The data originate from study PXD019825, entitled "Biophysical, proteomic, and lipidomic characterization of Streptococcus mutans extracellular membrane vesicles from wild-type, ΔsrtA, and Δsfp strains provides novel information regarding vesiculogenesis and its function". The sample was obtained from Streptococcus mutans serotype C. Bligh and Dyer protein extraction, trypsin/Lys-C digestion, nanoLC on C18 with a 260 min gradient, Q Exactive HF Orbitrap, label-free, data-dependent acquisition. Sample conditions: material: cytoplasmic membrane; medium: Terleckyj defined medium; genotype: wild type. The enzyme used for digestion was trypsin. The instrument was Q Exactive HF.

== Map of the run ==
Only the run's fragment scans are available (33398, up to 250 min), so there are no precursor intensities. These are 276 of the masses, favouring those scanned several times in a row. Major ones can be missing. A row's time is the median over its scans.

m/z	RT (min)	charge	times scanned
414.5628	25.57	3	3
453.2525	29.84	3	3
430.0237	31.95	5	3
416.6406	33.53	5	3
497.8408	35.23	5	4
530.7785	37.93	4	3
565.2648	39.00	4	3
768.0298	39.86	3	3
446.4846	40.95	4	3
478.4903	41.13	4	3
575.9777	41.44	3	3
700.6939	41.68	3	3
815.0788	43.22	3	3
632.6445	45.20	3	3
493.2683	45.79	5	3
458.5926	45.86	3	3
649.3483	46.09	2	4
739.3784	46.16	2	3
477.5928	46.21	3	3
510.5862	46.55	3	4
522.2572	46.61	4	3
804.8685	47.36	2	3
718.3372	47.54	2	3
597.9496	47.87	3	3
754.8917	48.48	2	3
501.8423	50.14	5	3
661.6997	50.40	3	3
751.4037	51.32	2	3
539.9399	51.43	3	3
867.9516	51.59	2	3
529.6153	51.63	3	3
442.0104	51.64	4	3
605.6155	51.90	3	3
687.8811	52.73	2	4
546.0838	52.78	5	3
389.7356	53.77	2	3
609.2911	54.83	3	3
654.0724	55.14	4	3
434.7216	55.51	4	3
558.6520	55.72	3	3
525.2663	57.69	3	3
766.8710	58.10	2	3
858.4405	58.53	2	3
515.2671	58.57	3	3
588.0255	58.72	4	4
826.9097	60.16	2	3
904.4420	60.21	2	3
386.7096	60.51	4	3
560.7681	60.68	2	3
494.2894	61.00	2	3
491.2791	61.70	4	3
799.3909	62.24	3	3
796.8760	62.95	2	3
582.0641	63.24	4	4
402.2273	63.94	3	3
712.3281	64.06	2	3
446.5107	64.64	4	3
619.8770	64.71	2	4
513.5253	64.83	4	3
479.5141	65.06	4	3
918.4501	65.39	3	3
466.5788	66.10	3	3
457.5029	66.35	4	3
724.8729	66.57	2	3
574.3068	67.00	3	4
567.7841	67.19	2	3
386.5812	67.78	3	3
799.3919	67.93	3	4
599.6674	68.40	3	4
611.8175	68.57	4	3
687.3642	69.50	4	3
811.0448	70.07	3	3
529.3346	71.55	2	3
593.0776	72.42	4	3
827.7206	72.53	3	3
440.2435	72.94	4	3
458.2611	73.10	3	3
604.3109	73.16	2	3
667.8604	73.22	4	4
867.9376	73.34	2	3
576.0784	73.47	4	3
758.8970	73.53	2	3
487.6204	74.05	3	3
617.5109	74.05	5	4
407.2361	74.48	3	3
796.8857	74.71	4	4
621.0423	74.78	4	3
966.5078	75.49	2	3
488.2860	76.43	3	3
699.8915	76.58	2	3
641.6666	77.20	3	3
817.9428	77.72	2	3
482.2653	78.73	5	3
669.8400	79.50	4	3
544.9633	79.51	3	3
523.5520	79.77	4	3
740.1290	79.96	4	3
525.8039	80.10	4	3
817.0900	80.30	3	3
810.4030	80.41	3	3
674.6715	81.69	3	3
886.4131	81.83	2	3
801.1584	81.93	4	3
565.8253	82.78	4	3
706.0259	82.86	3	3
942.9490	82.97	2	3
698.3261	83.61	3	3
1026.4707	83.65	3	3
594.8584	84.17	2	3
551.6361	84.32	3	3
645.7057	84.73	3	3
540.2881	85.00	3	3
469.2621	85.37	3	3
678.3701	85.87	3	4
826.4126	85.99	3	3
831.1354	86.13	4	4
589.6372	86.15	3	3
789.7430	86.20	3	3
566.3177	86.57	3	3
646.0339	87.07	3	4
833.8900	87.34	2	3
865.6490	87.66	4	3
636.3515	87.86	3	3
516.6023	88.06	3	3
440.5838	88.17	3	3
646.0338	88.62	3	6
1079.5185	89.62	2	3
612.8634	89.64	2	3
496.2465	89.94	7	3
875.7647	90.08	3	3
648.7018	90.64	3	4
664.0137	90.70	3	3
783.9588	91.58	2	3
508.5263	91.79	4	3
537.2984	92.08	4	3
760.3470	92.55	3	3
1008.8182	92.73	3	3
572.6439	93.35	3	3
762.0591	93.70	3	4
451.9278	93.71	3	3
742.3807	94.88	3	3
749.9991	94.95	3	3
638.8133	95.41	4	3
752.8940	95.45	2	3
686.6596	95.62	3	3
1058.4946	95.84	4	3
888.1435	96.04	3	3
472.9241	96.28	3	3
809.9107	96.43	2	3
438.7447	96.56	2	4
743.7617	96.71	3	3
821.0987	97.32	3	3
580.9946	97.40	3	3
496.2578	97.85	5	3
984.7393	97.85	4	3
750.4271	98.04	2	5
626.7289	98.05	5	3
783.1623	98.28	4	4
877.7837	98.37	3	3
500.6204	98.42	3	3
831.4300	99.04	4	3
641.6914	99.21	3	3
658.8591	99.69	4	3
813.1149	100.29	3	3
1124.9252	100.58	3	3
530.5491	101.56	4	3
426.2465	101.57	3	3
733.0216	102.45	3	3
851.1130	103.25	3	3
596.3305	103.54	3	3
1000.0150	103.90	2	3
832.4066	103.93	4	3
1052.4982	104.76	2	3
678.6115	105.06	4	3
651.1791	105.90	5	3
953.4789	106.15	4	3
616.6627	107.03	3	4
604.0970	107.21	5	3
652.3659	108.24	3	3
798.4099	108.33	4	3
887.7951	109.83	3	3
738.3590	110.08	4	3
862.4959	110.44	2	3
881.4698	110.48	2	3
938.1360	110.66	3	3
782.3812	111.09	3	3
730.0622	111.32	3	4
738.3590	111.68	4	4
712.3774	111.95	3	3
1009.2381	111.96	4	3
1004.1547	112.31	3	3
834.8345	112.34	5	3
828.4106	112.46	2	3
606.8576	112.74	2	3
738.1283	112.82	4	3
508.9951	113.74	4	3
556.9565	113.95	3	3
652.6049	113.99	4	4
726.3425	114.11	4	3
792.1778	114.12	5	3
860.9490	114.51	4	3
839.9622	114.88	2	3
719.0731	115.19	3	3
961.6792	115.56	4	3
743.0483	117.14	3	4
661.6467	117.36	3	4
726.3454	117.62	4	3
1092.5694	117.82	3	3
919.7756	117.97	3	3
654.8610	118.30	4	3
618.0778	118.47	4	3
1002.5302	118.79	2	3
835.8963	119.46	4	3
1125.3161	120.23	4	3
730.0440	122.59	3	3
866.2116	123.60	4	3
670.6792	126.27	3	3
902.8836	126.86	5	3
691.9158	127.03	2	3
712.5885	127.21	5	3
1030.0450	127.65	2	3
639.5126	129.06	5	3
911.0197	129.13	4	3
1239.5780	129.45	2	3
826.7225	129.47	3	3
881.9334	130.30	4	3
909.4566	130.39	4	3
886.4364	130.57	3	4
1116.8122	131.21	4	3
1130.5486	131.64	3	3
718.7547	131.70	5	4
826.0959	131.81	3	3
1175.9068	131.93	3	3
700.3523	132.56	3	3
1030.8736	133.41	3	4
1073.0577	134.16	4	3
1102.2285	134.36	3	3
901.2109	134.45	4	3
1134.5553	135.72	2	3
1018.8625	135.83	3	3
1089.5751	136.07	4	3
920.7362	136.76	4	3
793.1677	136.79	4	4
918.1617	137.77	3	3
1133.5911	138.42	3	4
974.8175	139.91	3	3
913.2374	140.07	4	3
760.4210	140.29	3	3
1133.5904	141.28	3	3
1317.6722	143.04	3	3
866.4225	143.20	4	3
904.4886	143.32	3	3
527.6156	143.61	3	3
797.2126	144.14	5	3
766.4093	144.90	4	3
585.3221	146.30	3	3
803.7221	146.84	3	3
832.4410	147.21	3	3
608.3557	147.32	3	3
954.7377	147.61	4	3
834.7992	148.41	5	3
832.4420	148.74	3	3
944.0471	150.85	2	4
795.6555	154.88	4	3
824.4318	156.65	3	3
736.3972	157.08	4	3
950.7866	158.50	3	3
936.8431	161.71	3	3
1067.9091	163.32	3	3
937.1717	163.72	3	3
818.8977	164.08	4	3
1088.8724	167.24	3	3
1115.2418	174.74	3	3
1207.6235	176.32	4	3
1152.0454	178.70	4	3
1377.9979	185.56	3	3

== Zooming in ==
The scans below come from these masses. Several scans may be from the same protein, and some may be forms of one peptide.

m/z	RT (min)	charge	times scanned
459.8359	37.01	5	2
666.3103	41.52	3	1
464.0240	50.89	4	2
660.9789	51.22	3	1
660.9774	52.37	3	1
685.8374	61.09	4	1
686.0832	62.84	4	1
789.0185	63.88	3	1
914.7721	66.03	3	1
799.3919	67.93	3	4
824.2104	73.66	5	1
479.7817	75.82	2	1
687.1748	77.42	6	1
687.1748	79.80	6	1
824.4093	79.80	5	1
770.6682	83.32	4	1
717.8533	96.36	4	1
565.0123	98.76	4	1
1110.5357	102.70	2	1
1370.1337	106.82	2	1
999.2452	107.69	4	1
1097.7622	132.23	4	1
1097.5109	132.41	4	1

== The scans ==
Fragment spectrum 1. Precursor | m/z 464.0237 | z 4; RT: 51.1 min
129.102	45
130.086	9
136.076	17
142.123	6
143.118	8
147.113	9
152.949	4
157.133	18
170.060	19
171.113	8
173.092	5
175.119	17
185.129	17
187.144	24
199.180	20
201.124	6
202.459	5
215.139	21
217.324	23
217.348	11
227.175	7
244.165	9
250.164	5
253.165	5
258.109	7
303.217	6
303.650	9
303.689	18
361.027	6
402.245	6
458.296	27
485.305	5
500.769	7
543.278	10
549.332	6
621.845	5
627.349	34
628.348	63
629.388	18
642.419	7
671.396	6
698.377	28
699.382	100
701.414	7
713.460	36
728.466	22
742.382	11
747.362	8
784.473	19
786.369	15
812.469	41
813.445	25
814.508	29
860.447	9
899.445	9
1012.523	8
Potential peptides:
- IGAEVKEGDILVGKVTPK 0.90
Source protein: DNA-directed RNA polymerase subunit beta (rpoB, Q8DS46)
Peaks accounted for:
147.113 y1
244.165 y2
728.466 y7
171.113 b2
899.445 b9
1012.523 b10
129.102 y1-H2O
130.086 y1-NH3
143.118 a2

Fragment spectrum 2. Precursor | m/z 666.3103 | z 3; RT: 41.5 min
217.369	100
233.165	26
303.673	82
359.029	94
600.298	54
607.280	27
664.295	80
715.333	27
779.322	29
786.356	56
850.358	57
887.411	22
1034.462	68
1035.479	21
Potential peptides:
- VGDSVEKGDFIADGPSM(ox)EK 0.90
Source protein: DNA-directed RNA polymerase subunit beta (rpoB, Q8DS46)
Peaks accounted for:
607.280 y5
664.295 y6
779.322 y7
850.358 y8
887.411 b9
1034.462 b10
600.298 y6-CH4SO
786.356 y8-CH4SO

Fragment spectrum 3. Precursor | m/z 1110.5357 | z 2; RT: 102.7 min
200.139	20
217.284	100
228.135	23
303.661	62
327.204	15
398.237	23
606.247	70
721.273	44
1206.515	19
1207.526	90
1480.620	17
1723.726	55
Potential peptides:
- QVVAVATAC(cam)IPFLEN(deam)DDSNR 0.85
Source protein: DNA-directed RNA polymerase subunit beta (rpoB, Q8DS46)
Peaks accounted for:
606.247 y5
721.273 y6
1207.526 y10
1480.620 y12
1723.726 y15
228.135 b2
327.204 b3
398.237 b4
200.139 a2

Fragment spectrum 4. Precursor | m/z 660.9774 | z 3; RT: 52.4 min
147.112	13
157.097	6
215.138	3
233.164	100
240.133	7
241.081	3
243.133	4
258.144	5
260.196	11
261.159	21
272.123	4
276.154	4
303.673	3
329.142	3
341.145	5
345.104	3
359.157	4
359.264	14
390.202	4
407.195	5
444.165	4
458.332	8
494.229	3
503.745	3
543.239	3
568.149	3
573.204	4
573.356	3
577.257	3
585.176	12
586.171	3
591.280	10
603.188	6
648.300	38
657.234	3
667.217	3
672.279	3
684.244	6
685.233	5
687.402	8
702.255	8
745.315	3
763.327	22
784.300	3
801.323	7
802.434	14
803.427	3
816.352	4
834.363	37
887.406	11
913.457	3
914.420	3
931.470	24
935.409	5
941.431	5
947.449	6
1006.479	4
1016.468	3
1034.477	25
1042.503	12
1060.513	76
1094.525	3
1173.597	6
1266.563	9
Compared with scan 2, the neutral mass is about 16.00 Da lighter. The peaks in common include scan 2's b9 and b10. Shifted by that mass: that scan's y5 to 591.280, y6 to 648.300, y7 to 763.327, y8 to 834.363.
Potential peptides:
- VGDSVEKGDFIADGPSMEK 0.99
Source protein: DNA-directed RNA polymerase subunit beta (rpoB, Q8DS46)
Peaks accounted for:
147.112 y1
276.154 y2
407.195 y3
494.229 y4
591.280 y5
648.300 y6
763.327 y7
834.363 y8
947.449 y9
1094.525 y10
1266.563 y12
941.431 y18^2+
157.097 b2
272.123 b3
359.157 b4
887.406 b9
1034.477 b10
258.144 y2-H2O
745.315 y7-H2O
816.352 y8-H2O
341.145 b4-H2O
1016.468 b10-H2O
1006.479 a10
Probably mixed in: FIEEDNDVVIK, 2+, precursor 660.84. Ions: y2 260.196, b2 261.159, y3 359.264, b3 390.202, y4 458.332, y5 573.356, y6 687.402, y7 802.434, y8 931.470, y9 1060.513, y10 1173.597

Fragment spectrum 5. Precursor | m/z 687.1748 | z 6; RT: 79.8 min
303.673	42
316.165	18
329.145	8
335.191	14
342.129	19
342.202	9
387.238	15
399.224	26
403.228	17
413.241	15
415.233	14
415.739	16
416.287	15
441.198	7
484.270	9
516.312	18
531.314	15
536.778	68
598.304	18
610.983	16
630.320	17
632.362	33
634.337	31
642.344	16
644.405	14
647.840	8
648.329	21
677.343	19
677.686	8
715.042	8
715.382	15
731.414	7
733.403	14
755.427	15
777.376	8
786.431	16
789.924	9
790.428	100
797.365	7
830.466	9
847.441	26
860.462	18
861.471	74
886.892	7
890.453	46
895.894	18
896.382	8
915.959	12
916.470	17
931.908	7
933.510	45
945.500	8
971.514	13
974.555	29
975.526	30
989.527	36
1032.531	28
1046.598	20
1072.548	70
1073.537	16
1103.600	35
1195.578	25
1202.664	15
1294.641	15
Potential peptides:
- APFVGTGMEYQAAHDSGAAIIAQHN(deam)GKVVYSDADKIEVR picked at isotope +1 0.90
Source protein: DNA-directed RNA polymerase subunit beta (rpoB, Q8DS46)
Peaks accounted for:
403.228 y3
516.312 y4
644.405 y5
830.466 y7
415.739 y7^2+
945.500 y8
1032.531 y9
1195.578 y10
598.304 y10^2+
1294.641 y11
647.840 y11^2+
789.924 y14^2+
847.441 y15^2+
915.959 y16^2+
610.983 y16^3+
677.343 y18^3+
715.042 y19^3+
316.165 b3
415.233 b4
630.320 b7
895.894 b18^2+
886.892 b18-H2O^2+
387.238 a4
342.202 int IEV
715.382 y19^3+ isotope
790.428 y14^2+ isotope

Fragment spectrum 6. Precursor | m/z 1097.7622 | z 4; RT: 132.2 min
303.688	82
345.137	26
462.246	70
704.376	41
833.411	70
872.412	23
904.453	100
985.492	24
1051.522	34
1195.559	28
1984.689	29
Potential peptides:
- VTNEIEWLTADEEDEFTVAQANSKLNEDGSFAEEIVMGR picked at isotope +1 0.50
Source protein: DNA-directed RNA polymerase subunit beta (rpoB, Q8DS46), if the peptide is right
Peaks accounted for:
462.246 y4
704.376 y6
833.411 y7
904.453 y8
1051.522 y9
1195.559 y11
872.412 b7
985.492 b8
345.137 int TNE

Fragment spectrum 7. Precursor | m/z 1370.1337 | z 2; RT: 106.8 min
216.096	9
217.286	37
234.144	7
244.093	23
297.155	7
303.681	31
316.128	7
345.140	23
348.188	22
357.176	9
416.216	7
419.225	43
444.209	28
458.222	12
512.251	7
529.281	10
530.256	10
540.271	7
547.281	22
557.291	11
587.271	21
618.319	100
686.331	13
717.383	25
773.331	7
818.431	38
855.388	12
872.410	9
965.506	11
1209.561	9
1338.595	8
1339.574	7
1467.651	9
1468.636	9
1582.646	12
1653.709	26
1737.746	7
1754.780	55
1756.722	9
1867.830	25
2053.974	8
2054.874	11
Potential peptides:
- VTNEIEWLTADEEDEFTVAQANSK 0.99
Source protein: DNA-directed RNA polymerase subunit beta (rpoB, Q8DS46)
Peaks accounted for:
234.144 y2
348.188 y3
419.225 y4
547.281 y5
618.319 y6
717.383 y7
818.431 y8
965.506 y9
1209.561 y11
1338.595 y12
1467.651 y13
1653.709 y15
1754.780 y16
1867.830 y17
444.209 b4
557.291 b5
686.331 b6
872.410 b7
529.281 y5-H2O
530.256 y5-NH3
1737.746 y16-NH3
297.155 b3-H2O
540.271 b5-NH3
855.388 b7-NH3
1756.722 b15-H2O
216.096 int TN
244.093 int NE
316.128 int EW
345.140 int TNE
357.176 int NEI
458.222 int TNEI

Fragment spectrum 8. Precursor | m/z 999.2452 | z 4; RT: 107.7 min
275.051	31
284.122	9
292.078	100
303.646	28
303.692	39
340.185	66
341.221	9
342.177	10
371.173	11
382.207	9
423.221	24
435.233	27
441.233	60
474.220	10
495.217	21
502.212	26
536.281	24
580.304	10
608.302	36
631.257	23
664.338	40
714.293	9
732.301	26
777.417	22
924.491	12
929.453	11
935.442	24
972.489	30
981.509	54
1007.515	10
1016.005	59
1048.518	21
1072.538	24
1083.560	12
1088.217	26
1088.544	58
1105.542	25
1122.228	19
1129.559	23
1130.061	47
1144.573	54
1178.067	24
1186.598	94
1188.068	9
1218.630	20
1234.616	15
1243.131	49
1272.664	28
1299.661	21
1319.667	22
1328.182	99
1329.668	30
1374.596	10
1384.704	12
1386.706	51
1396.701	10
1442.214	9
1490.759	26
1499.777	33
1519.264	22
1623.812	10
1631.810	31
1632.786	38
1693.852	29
Potential peptides:
- MC(cam)PIETPEGPNIGLINNLSSYGHLNKYGFIQTPYR 0.99
Source protein: DNA-directed RNA polymerase subunit beta (rpoB, Q8DS46)
Peaks accounted for:
435.233 y3
536.281 y4
664.338 y5
777.417 y6
924.491 y7
981.509 y8
1144.573 y9
1272.664 y10
1386.706 y11
1499.777 y12
1693.852 y14
972.489 y16^2+
1016.005 y17^2+
1072.538 y18^2+
1129.559 y19^2+
1186.598 y20^2+
1243.131 y21^2+
1299.661 y22^2+
1328.182 y23^2+
1384.704 y24^2+
1631.810 y29^2+
1088.217 y29^3+
292.078 b2
502.212 b4
631.257 b5
732.301 b6
1178.067 y20-NH3^2+
1234.616 y21-NH3^2+
1319.667 y23-NH3^2+
714.293 b6-H2O
474.220 a4
284.122 int PEG
340.185 int PIE
342.177 int INN
371.173 int C(cam)PI
382.207 int GPNI
441.233 int PIET
495.217 int PEGPN
608.302 int PEGPNI
1088.544 y29^3+ isotope
1130.061 y19^2+ isotope

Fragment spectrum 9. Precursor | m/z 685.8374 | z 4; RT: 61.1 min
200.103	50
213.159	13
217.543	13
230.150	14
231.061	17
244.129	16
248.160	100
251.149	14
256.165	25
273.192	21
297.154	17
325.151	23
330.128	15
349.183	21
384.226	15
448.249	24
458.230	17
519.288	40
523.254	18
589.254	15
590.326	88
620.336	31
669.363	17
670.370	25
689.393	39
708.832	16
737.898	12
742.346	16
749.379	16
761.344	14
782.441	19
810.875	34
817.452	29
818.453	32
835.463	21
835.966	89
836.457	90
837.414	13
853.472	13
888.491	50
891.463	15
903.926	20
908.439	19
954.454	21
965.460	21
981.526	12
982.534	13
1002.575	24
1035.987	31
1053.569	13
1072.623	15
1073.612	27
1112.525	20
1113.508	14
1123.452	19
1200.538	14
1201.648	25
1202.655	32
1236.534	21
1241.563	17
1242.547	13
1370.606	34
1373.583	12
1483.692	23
Potential peptides:
- LVKDDVYTSVHLEEFESETRDTK 0.99
Source protein: DNA-directed RNA polymerase subunit beta (rpoB, Q8DS46)
Peaks accounted for:
248.160 y2
519.288 y4
620.336 y5
749.379 y6
965.460 y8
1112.525 y9
1241.563 y10
1370.606 y11
1483.692 y12
742.346 y12^2+
810.875 y13^2+
903.926 y15^2+
954.454 y16^2+
1035.987 y17^2+
1200.538 y20^2+
213.159 b2
670.370 b6
230.150 y2-H2O
330.128 int DDV
Probably mixed in: AIAQPVSGKEAIAQVAAVSSR, 3+, precursor 685.05. Ions: b3 256.165, y3 349.183, b4 384.226, y4 448.249, y6 590.326, y7 689.393, y8 817.452, y9 888.491, y12 1201.648

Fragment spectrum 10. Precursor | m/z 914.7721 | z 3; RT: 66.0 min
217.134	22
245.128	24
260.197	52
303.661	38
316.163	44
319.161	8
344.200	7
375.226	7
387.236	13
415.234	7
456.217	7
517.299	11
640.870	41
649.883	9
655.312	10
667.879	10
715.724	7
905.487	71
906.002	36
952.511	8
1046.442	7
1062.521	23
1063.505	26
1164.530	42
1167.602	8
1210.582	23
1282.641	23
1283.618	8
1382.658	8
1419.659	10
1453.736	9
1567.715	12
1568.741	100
Potential peptides:
- APFVGTGMEYQAAHDSGAAIIAQHN(deam)GK 0.85
Source protein: DNA-directed RNA polymerase subunit beta (rpoB, Q8DS46)
Peaks accounted for:
319.161 y3
456.217 y4
655.312 y6
952.511 y9
1167.602 y12
1282.641 y13
1164.530 y23^2+
316.163 b3
415.234 b4
387.236 a4

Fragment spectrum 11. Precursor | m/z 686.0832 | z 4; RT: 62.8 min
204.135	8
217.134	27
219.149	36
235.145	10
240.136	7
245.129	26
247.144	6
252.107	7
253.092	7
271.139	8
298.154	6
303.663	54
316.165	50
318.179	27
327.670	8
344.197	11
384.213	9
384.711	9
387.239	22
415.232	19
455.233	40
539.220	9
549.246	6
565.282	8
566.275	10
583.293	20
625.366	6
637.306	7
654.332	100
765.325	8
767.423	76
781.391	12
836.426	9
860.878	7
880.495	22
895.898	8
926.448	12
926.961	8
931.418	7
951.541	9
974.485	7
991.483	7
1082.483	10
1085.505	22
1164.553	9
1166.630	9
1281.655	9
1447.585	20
Against scan 10, this peptide measures about 0.99 Da lighter. Shared peaks include scan 10's b3 and b4. Shifted by that mass: scan 10's y3 to 318.179, y4 to 455.233, y6 to 654.332, y9 to 951.541, y12 to 1166.630.
Potential peptides:
- APFVGTGMEYQAAHDSGAAIIAQHNGK 0.99
Source protein: DNA-directed RNA polymerase subunit beta (rpoB, Q8DS46)
Peaks accounted for:
204.135 y2
318.179 y3
455.233 y4
583.293 y5
654.332 y6
327.670 y6^2+
767.423 y7
384.213 y7^2+
880.495 y8
951.541 y9
1166.630 y12
1281.655 y13
926.448 y18^2+
316.165 b3
415.232 b4
895.898 b18^2+
931.418 b19^2+
566.275 y5-NH3
637.306 y6-NH3
836.426 y17-NH3^2+
298.154 b3-H2O
387.239 a4
217.134 int PF-CO
219.149 int FV-CO
245.129 int PF
247.144 int FV
252.107 int HN
253.092 int HD
271.139 int QAA
344.197 int PFV

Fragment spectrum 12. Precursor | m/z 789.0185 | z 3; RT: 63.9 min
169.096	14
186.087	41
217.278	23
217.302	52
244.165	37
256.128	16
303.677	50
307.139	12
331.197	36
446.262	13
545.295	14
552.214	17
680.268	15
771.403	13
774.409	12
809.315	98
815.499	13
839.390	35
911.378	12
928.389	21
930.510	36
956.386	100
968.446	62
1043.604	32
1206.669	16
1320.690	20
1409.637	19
Potential peptides:
- HQGNN(deam)QEFPASSVEYMDVSPK 0.35
- HQGN(deam)NQEFPASSVEYMDVSPK 0.30
- HQ(deam)GNNQEFPASSVEYMDVSPK 0.20
Source protein: DNA-directed RNA polymerase subunit beta (rpoB, Q8DS46)
Peaks accounted for, assuming the first:
244.165 y2
331.197 y3
545.295 y5
839.390 y7
968.446 y8
1409.637 y13
552.214 b5
680.268 b6
809.315 b7
956.386 b8
928.389 a8
169.096 int PA
186.087 int QG
256.128 int PAS

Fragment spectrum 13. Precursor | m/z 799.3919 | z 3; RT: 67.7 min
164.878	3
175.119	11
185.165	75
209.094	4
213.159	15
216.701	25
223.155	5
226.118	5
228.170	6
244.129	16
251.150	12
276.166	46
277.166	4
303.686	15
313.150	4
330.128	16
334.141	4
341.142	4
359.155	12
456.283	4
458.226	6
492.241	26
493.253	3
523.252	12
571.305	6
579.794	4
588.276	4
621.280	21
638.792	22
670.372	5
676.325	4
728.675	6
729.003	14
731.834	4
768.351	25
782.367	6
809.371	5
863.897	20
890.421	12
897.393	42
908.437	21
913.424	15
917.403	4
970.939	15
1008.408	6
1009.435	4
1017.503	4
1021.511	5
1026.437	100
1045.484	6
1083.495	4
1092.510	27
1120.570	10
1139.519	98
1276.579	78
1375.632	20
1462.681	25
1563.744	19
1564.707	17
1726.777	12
Compared with scan 9, the neutral mass is about 344.17 Da lighter. Shared peaks include that scan's b2 and b6. Moved by the same mass: scan 9's y4 to 175.119 (y1 here), y5 to 276.166 (y2 here), y8 to 621.280 (y5 here), y9 to 768.351 (y6 here), y10 to 897.393 (y7 here).
Potential peptides:
- LVKDDVYTSVHLEEFESETR 0.99
Source protein: DNA-directed RNA polymerase subunit beta (rpoB, Q8DS46)
Peaks accounted for:
175.119 y1
276.166 y2
492.241 y4
621.280 y5
768.351 y6
897.393 y7
1026.437 y8
1139.519 y9
1276.579 y10
638.792 y10^2+
1375.632 y11
1462.681 y12
731.834 y12^2+
1563.744 y13
782.367 y13^2+
1726.777 y14
863.897 y14^2+
913.424 y15^2+
970.939 y16^2+
1092.510 y18^2+
728.675 y18^3+
213.159 b2
456.283 b4
571.305 b5
670.372 b6
1021.511 b9
1120.570 b10
1008.408 y8-H2O
1083.495 y18-H2O^2+
185.165 a2
223.155 int HL-CO
228.170 int VK
244.129 int KD
251.150 int HL
330.128 int DDV
359.155 int KDD
458.226 int VKDD

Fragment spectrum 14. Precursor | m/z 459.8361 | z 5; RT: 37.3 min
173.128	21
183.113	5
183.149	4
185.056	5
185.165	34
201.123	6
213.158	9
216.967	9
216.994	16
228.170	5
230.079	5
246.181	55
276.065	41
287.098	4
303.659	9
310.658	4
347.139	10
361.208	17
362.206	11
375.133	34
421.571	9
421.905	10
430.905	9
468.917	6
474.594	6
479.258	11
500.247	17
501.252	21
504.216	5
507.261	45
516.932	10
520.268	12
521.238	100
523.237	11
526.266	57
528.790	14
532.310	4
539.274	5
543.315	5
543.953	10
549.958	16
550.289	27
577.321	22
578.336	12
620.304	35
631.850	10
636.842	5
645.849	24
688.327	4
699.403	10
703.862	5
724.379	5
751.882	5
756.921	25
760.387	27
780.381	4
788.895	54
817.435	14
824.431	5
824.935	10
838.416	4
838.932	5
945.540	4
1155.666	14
Potential peptides:
- EVRDTSLRVPHGGDGVVC(cam)DVK 0.99
Source protein: DNA-directed RNA polymerase subunit beta (rpoB, Q8DS46)
Peaks accounted for:
246.181 y2
361.208 y3
521.238 y4
620.304 y5
310.658 y5^2+
500.247 b4
688.327 b6
479.258 b8^2+
528.790 b9^2+
577.321 b10^2+
645.849 b11^2+
430.905 b11^3+
468.917 b13^3+
760.387 b14^2+
507.261 b14^3+
788.895 b15^2+
526.266 b15^3+
228.170 y2-H2O
504.216 y4-NH3
838.932 y16-H2O^2+
636.842 b11-H2O^2+
780.381 b15-NH3^2+
201.123 a2
230.079 int GGD
276.065 int C(cam)D
287.098 int GGDG
375.133 int VC(cam)D

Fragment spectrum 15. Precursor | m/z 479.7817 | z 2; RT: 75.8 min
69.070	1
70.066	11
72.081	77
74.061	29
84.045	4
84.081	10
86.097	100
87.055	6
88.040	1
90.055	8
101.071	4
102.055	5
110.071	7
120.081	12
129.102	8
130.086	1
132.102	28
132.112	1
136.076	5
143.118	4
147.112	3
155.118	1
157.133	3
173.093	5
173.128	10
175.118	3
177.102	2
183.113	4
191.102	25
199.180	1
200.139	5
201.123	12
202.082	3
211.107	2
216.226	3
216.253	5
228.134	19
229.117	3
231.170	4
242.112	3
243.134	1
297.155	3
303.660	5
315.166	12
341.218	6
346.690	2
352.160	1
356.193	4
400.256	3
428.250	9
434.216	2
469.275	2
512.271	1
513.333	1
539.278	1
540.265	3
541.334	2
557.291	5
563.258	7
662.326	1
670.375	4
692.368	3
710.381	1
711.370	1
Potential peptides:
- KEGDILVGK 0.65
Source protein: DNA-directed RNA polymerase subunit beta (rpoB, Q8DS46), if the peptide is right
Peaks accounted for:
147.112 y1
315.166 b3
129.102 y1-H2O
130.086 y1-NH3
297.155 b3-H2O
72.081 V immonium
84.045 E-H2O immonium
84.081 K-NH3 immonium
86.097 L/I immonium
88.040 D immonium
102.055 E immonium

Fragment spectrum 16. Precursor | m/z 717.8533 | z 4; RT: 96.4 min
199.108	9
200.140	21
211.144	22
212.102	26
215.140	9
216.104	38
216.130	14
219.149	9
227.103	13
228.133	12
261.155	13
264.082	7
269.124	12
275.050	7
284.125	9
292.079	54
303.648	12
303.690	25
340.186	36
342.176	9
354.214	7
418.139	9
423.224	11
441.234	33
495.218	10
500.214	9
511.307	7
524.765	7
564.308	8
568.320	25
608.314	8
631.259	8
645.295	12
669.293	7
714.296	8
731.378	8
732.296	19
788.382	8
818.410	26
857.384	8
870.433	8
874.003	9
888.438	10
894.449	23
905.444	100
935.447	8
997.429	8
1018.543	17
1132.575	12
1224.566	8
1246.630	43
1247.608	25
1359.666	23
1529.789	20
Against scan 8, this peptide measures about 1125.57 Da lighter. Shared peaks include scan 8's b2, b5 and b6.
Potential peptides:
- MC(cam)PIETPEGPNIGLINNLSSYGHLNK 0.99
Source protein: DNA-directed RNA polymerase subunit beta (rpoB, Q8DS46)
Peaks accounted for:
261.155 y2
511.307 y4
568.320 y5
731.378 y6
818.410 y7
905.444 y8
1018.543 y9
340.186 y9^3+
1132.575 y10
1246.630 y11
1529.789 y14
292.079 b2
631.259 b5
732.296 b6
888.438 y8-NH3
714.296 b6-H2O
997.429 b9-H2O
264.082 a2
199.108 int TP
200.140 int NI-CO
211.144 int PI
212.102 int PN
227.103 int PE
228.133 int NI
269.124 int GPN
284.125 int PEG
342.176 int INN
441.234 int PIET
495.218 int PEGPN
500.214 int C(cam)PIE

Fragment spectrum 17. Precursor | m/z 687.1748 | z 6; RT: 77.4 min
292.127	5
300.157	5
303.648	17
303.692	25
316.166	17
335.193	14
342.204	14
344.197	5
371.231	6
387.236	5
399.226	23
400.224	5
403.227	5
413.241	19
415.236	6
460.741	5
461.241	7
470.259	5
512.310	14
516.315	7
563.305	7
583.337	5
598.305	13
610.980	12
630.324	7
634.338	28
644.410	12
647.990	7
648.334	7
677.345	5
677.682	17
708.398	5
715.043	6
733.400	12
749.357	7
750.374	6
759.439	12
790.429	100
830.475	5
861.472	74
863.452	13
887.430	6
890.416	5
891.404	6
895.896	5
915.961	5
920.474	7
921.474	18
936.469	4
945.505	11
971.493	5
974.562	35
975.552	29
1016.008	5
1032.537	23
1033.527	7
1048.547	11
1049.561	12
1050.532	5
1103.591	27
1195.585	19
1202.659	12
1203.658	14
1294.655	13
Potential peptides:
- APFVGTGMEYQAAHDSGAAIIAQHN(deam)GKVVYSDADKIEVR picked at isotope +1 0.80
- APFVGTGMEYQAAHDSGAAIIAQHNGKVVYSDADKIEVR picked at isotope +2 0.05
Source protein: DNA-directed RNA polymerase subunit beta (rpoB, Q8DS46)
Peaks accounted for, assuming the first:
403.227 y3
516.315 y4
644.410 y5
759.439 y6
830.475 y7
945.505 y8
1032.537 y9
1195.585 y10
598.305 y10^2+
1294.655 y11
915.961 y16^2+
610.980 y16^3+
677.345 y18^3+
715.043 y19^3+
316.166 b3
415.236 b4
630.324 b7
890.416 b9
895.896 b18^2+
971.493 y17-NH3^2+
342.204 int IEV
344.197 int PFV
371.231 int KIE
677.682 y18^3+ isotope

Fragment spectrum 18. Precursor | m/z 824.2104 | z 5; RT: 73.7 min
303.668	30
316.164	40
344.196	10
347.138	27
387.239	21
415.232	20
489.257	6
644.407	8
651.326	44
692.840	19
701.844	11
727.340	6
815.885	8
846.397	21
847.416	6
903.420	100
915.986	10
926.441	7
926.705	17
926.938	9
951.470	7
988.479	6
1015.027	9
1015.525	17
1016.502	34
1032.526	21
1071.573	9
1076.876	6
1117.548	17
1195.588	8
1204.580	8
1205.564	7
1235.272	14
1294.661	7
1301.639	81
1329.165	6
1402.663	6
Potential peptides:
- APFVGTGMEYQAAHDSGAAIIAQHNGKVVYSDADKIEVR picked at isotope +1 0.40
- APFVGTGMEYQAAHDSGAAIIAQHN(deam)GKVVYSDADKIEVR 0.15
Source protein: DNA-directed RNA polymerase subunit beta (rpoB, Q8DS46), if the peptide is right
Peaks accounted for, assuming the first:
644.407 y5
1032.526 y9
1195.588 y10
1294.661 y11
1015.027 y18^2+
1071.573 y19^2+
316.164 b3
415.232 b4
1402.663 b28-H2O^2+
387.239 a4
344.196 int PFV
347.138 int GTGM
1015.525 y18^2+ isotope

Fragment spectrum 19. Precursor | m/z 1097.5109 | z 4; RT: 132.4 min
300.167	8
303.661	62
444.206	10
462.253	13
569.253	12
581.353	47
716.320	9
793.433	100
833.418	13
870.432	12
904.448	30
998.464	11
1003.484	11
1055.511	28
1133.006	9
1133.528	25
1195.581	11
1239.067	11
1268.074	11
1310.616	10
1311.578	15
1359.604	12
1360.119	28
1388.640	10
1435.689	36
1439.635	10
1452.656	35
Potential peptides:
- VTNEIEWLTADEEDEFTVAQANSKLNEDGSFAEEIVMGR 0.60
Source protein: DNA-directed RNA polymerase subunit beta (rpoB, Q8DS46), if the peptide is right
Peaks accounted for:
462.253 y4
833.418 y7
904.448 y8
1195.581 y11
1310.616 y12
1439.635 y13
998.464 y18^2+
1133.528 y21^2+
444.206 b4

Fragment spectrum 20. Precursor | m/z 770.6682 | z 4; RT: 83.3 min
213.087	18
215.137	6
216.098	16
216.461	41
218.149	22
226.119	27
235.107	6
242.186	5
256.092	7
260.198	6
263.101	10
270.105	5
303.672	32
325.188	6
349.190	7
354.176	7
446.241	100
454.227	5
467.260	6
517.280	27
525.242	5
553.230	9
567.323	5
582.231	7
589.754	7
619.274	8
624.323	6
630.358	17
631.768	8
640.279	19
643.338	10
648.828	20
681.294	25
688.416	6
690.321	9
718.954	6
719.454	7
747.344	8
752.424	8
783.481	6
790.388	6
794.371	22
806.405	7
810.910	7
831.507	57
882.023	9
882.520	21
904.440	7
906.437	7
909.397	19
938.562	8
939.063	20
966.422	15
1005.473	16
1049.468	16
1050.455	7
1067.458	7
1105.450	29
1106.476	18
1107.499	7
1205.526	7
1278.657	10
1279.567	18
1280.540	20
Potential peptides:
- ERM(ox)SVQDNEVLTPQQIINIRPVTAAIK 0.90
Source protein: DNA-directed RNA polymerase subunit beta (rpoB, Q8DS46)
Peaks accounted for:
260.198 y2
718.954 y13^2+
831.507 y15^2+
882.023 y16^2+
938.562 y17^2+
619.274 b5
747.344 b6
1105.450 b9
553.230 b9^2+
242.186 y2-H2O
719.454 y13^2+ isotope

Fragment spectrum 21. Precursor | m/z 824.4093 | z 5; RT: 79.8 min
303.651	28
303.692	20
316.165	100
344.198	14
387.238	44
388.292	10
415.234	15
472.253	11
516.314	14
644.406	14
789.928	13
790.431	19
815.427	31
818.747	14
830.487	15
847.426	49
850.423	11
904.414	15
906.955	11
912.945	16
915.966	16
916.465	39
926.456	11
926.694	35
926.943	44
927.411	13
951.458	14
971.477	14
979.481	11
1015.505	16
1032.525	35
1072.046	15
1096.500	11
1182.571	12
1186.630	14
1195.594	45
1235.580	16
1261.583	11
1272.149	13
Potential peptides:
- APFVGTGMEYQAAHDSGAAIIAQHN(deam)GKVVYSDADKIEVR picked at isotope +1 0.90
Source protein: DNA-directed RNA polymerase subunit beta (rpoB, Q8DS46)
Peaks accounted for:
516.314 y4
644.406 y5
830.487 y7
1032.525 y9
1195.594 y10
789.928 y14^2+
847.426 y15^2+
915.966 y16^2+
1015.505 y18^2+
1072.046 y19^2+
316.165 b3
415.234 b4
472.253 b5
1096.500 b32^3+
906.955 y16-H2O^2+
971.477 y17-NH3^2+
1261.583 b25-NH3^2+
387.238 a4
344.198 int PFV
790.431 y14^2+ isotope
916.465 y16^2+ isotope

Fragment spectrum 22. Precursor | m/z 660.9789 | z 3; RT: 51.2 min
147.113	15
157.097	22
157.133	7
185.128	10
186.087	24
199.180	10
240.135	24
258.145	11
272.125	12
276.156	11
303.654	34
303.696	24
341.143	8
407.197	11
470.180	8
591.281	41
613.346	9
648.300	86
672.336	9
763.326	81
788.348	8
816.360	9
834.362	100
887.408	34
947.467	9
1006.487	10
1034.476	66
Same precursor as scan 4. Recurring here: scan 4's y1, y2, y3, y5, y6, y7, y8 and y9.
Potential peptides:
- VGDSVEKGDFIADGPSMEK 0.99
Source protein: DNA-directed RNA polymerase subunit beta (rpoB, Q8DS46)
Peaks accounted for:
147.113 y1
276.156 y2
407.197 y3
591.281 y5
648.300 y6
763.326 y7
834.362 y8
947.467 y9
157.097 b2
272.125 b3
887.408 b9
1034.476 b10
258.145 y2-H2O
816.360 y8-H2O
341.143 b4-H2O
1006.487 a10
157.133 int IA-CO
185.128 int IA

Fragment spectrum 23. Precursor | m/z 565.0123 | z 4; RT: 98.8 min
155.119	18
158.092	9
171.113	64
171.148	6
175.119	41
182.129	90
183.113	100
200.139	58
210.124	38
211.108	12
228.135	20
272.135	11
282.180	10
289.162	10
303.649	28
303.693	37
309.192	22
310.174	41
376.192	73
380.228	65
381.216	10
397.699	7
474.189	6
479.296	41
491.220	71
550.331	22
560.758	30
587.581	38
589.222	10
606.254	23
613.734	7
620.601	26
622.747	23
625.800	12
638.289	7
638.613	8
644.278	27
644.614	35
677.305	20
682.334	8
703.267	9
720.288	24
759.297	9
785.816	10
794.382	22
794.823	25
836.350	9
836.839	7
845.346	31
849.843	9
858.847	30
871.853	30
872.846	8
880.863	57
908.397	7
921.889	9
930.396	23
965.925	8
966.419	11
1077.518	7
Potential peptides:
- QVVAVATAC(cam)IPFLENDDSNR plus a calcium ion in place of two protons (+37.947 Da), site not determined 0.90
Source protein: DNA-directed RNA polymerase subunit beta (rpoB, Q8DS46)
Peaks accounted for:
175.119 y1
289.162 y2
376.192 y3
491.220 y4
606.254 y5
720.288 y6
622.747 y10^2+
759.297 y12^2+
794.823 y13^2+
845.346 y14^2+
880.863 y15^2+
930.396 y16^2+
965.925 y17^2+
228.135 b2
158.092 y1-NH3
272.135 y2-NH3
474.189 y4-NH3
589.222 y5-NH3
703.267 y6-NH3
613.734 y10-H2O^2+
785.816 y13-H2O^2+
836.350 y14-H2O^2+
836.839 y14-NH3^2+
871.853 y15-H2O^2+
921.889 y16-NH3^2+
210.124 b2-H2O
211.108 b2-NH3
309.192 b3-H2O
310.174 b3-NH3
380.228 b4-H2O
381.216 b4-NH3
479.296 b5-H2O
550.331 b6-H2O
200.139 a2
560.758 precursor-NH3^4+
171.113 int VA
966.419 y17^2+ isotope

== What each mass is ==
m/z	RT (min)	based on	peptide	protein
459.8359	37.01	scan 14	EVRDTSLRVPHGGDGVVC(cam)DVK	rpoB
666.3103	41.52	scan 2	VGDSVEKGDFIADGPSM(ox)EK	rpoB
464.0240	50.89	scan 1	IGAEVKEGDILVGKVTPK	rpoB
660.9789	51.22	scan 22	VGDSVEKGDFIADGPSMEK	rpoB
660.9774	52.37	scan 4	VGDSVEKGDFIADGPSMEK	rpoB
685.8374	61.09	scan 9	LVKDDVYTSVHLEEFESETRDTK	rpoB
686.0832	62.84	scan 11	APFVGTGMEYQAAHDSGAAIIAQHNGK	rpoB
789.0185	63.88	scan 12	HQGNN(deam)QEFPASSVEYMDVSPK (site uncertain)	rpoB
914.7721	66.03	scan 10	APFVGTGMEYQAAHDSGAAIIAQHN(deam)GK	rpoB
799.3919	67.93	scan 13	LVKDDVYTSVHLEEFESETR	rpoB
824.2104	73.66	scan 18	APFVGTGMEYQAAHDSGAAIIAQHNGKVVYSDADKIEVR picked at isotope +1 (only a guess)	rpoB, if the peptide is right
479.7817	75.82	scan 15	KEGDILVGK (uncertain)	rpoB, if the peptide is right
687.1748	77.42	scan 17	APFVGTGMEYQAAHDSGAAIIAQHN(deam)GKVVYSDADKIEVR picked at isotope +1 (uncertain)	rpoB
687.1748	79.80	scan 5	APFVGTGMEYQAAHDSGAAIIAQHN(deam)GKVVYSDADKIEVR picked at isotope +1	rpoB
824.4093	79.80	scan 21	APFVGTGMEYQAAHDSGAAIIAQHN(deam)GKVVYSDADKIEVR picked at isotope +1	rpoB
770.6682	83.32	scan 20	ERM(ox)SVQDNEVLTPQQIINIRPVTAAIK	rpoB
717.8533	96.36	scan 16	MC(cam)PIETPEGPNIGLINNLSSYGHLNK	rpoB
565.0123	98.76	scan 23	QVVAVATAC(cam)IPFLENDDSNR plus a calcium ion in place of two protons (+37.947 Da), site not determined	rpoB
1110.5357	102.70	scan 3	QVVAVATAC(cam)IPFLEN(deam)DDSNR	rpoB
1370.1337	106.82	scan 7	VTNEIEWLTADEEDEFTVAQANSK	rpoB
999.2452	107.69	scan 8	MC(cam)PIETPEGPNIGLINNLSSYGHLNKYGFIQTPYR	rpoB
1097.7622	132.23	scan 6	VTNEIEWLTADEEDEFTVAQANSKLNEDGSFAEEIVMGR picked at isotope +1 (uncertain)	rpoB, if the peptide is right
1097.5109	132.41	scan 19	VTNEIEWLTADEEDEFTVAQANSKLNEDGSFAEEIVMGR (uncertain)	rpoB, if the peptide is right

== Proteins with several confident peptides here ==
- Scans 1, 2, 3, 4, 5, 7, 8, 9, 10, 11, 12, 13, 14, 16, 17, 20, 21, 22 and 23: 13 peptides of DNA-directed RNA polymerase subunit beta (rpoB, Q8DS46). These scans cover residues 437-463, 518-552, 561-584, 600-640, 659-697, 728-746, 777-799, 828-845 and 867-887 of its 1187 residues. Scans 6, 15, 18 and 19 may belong here too.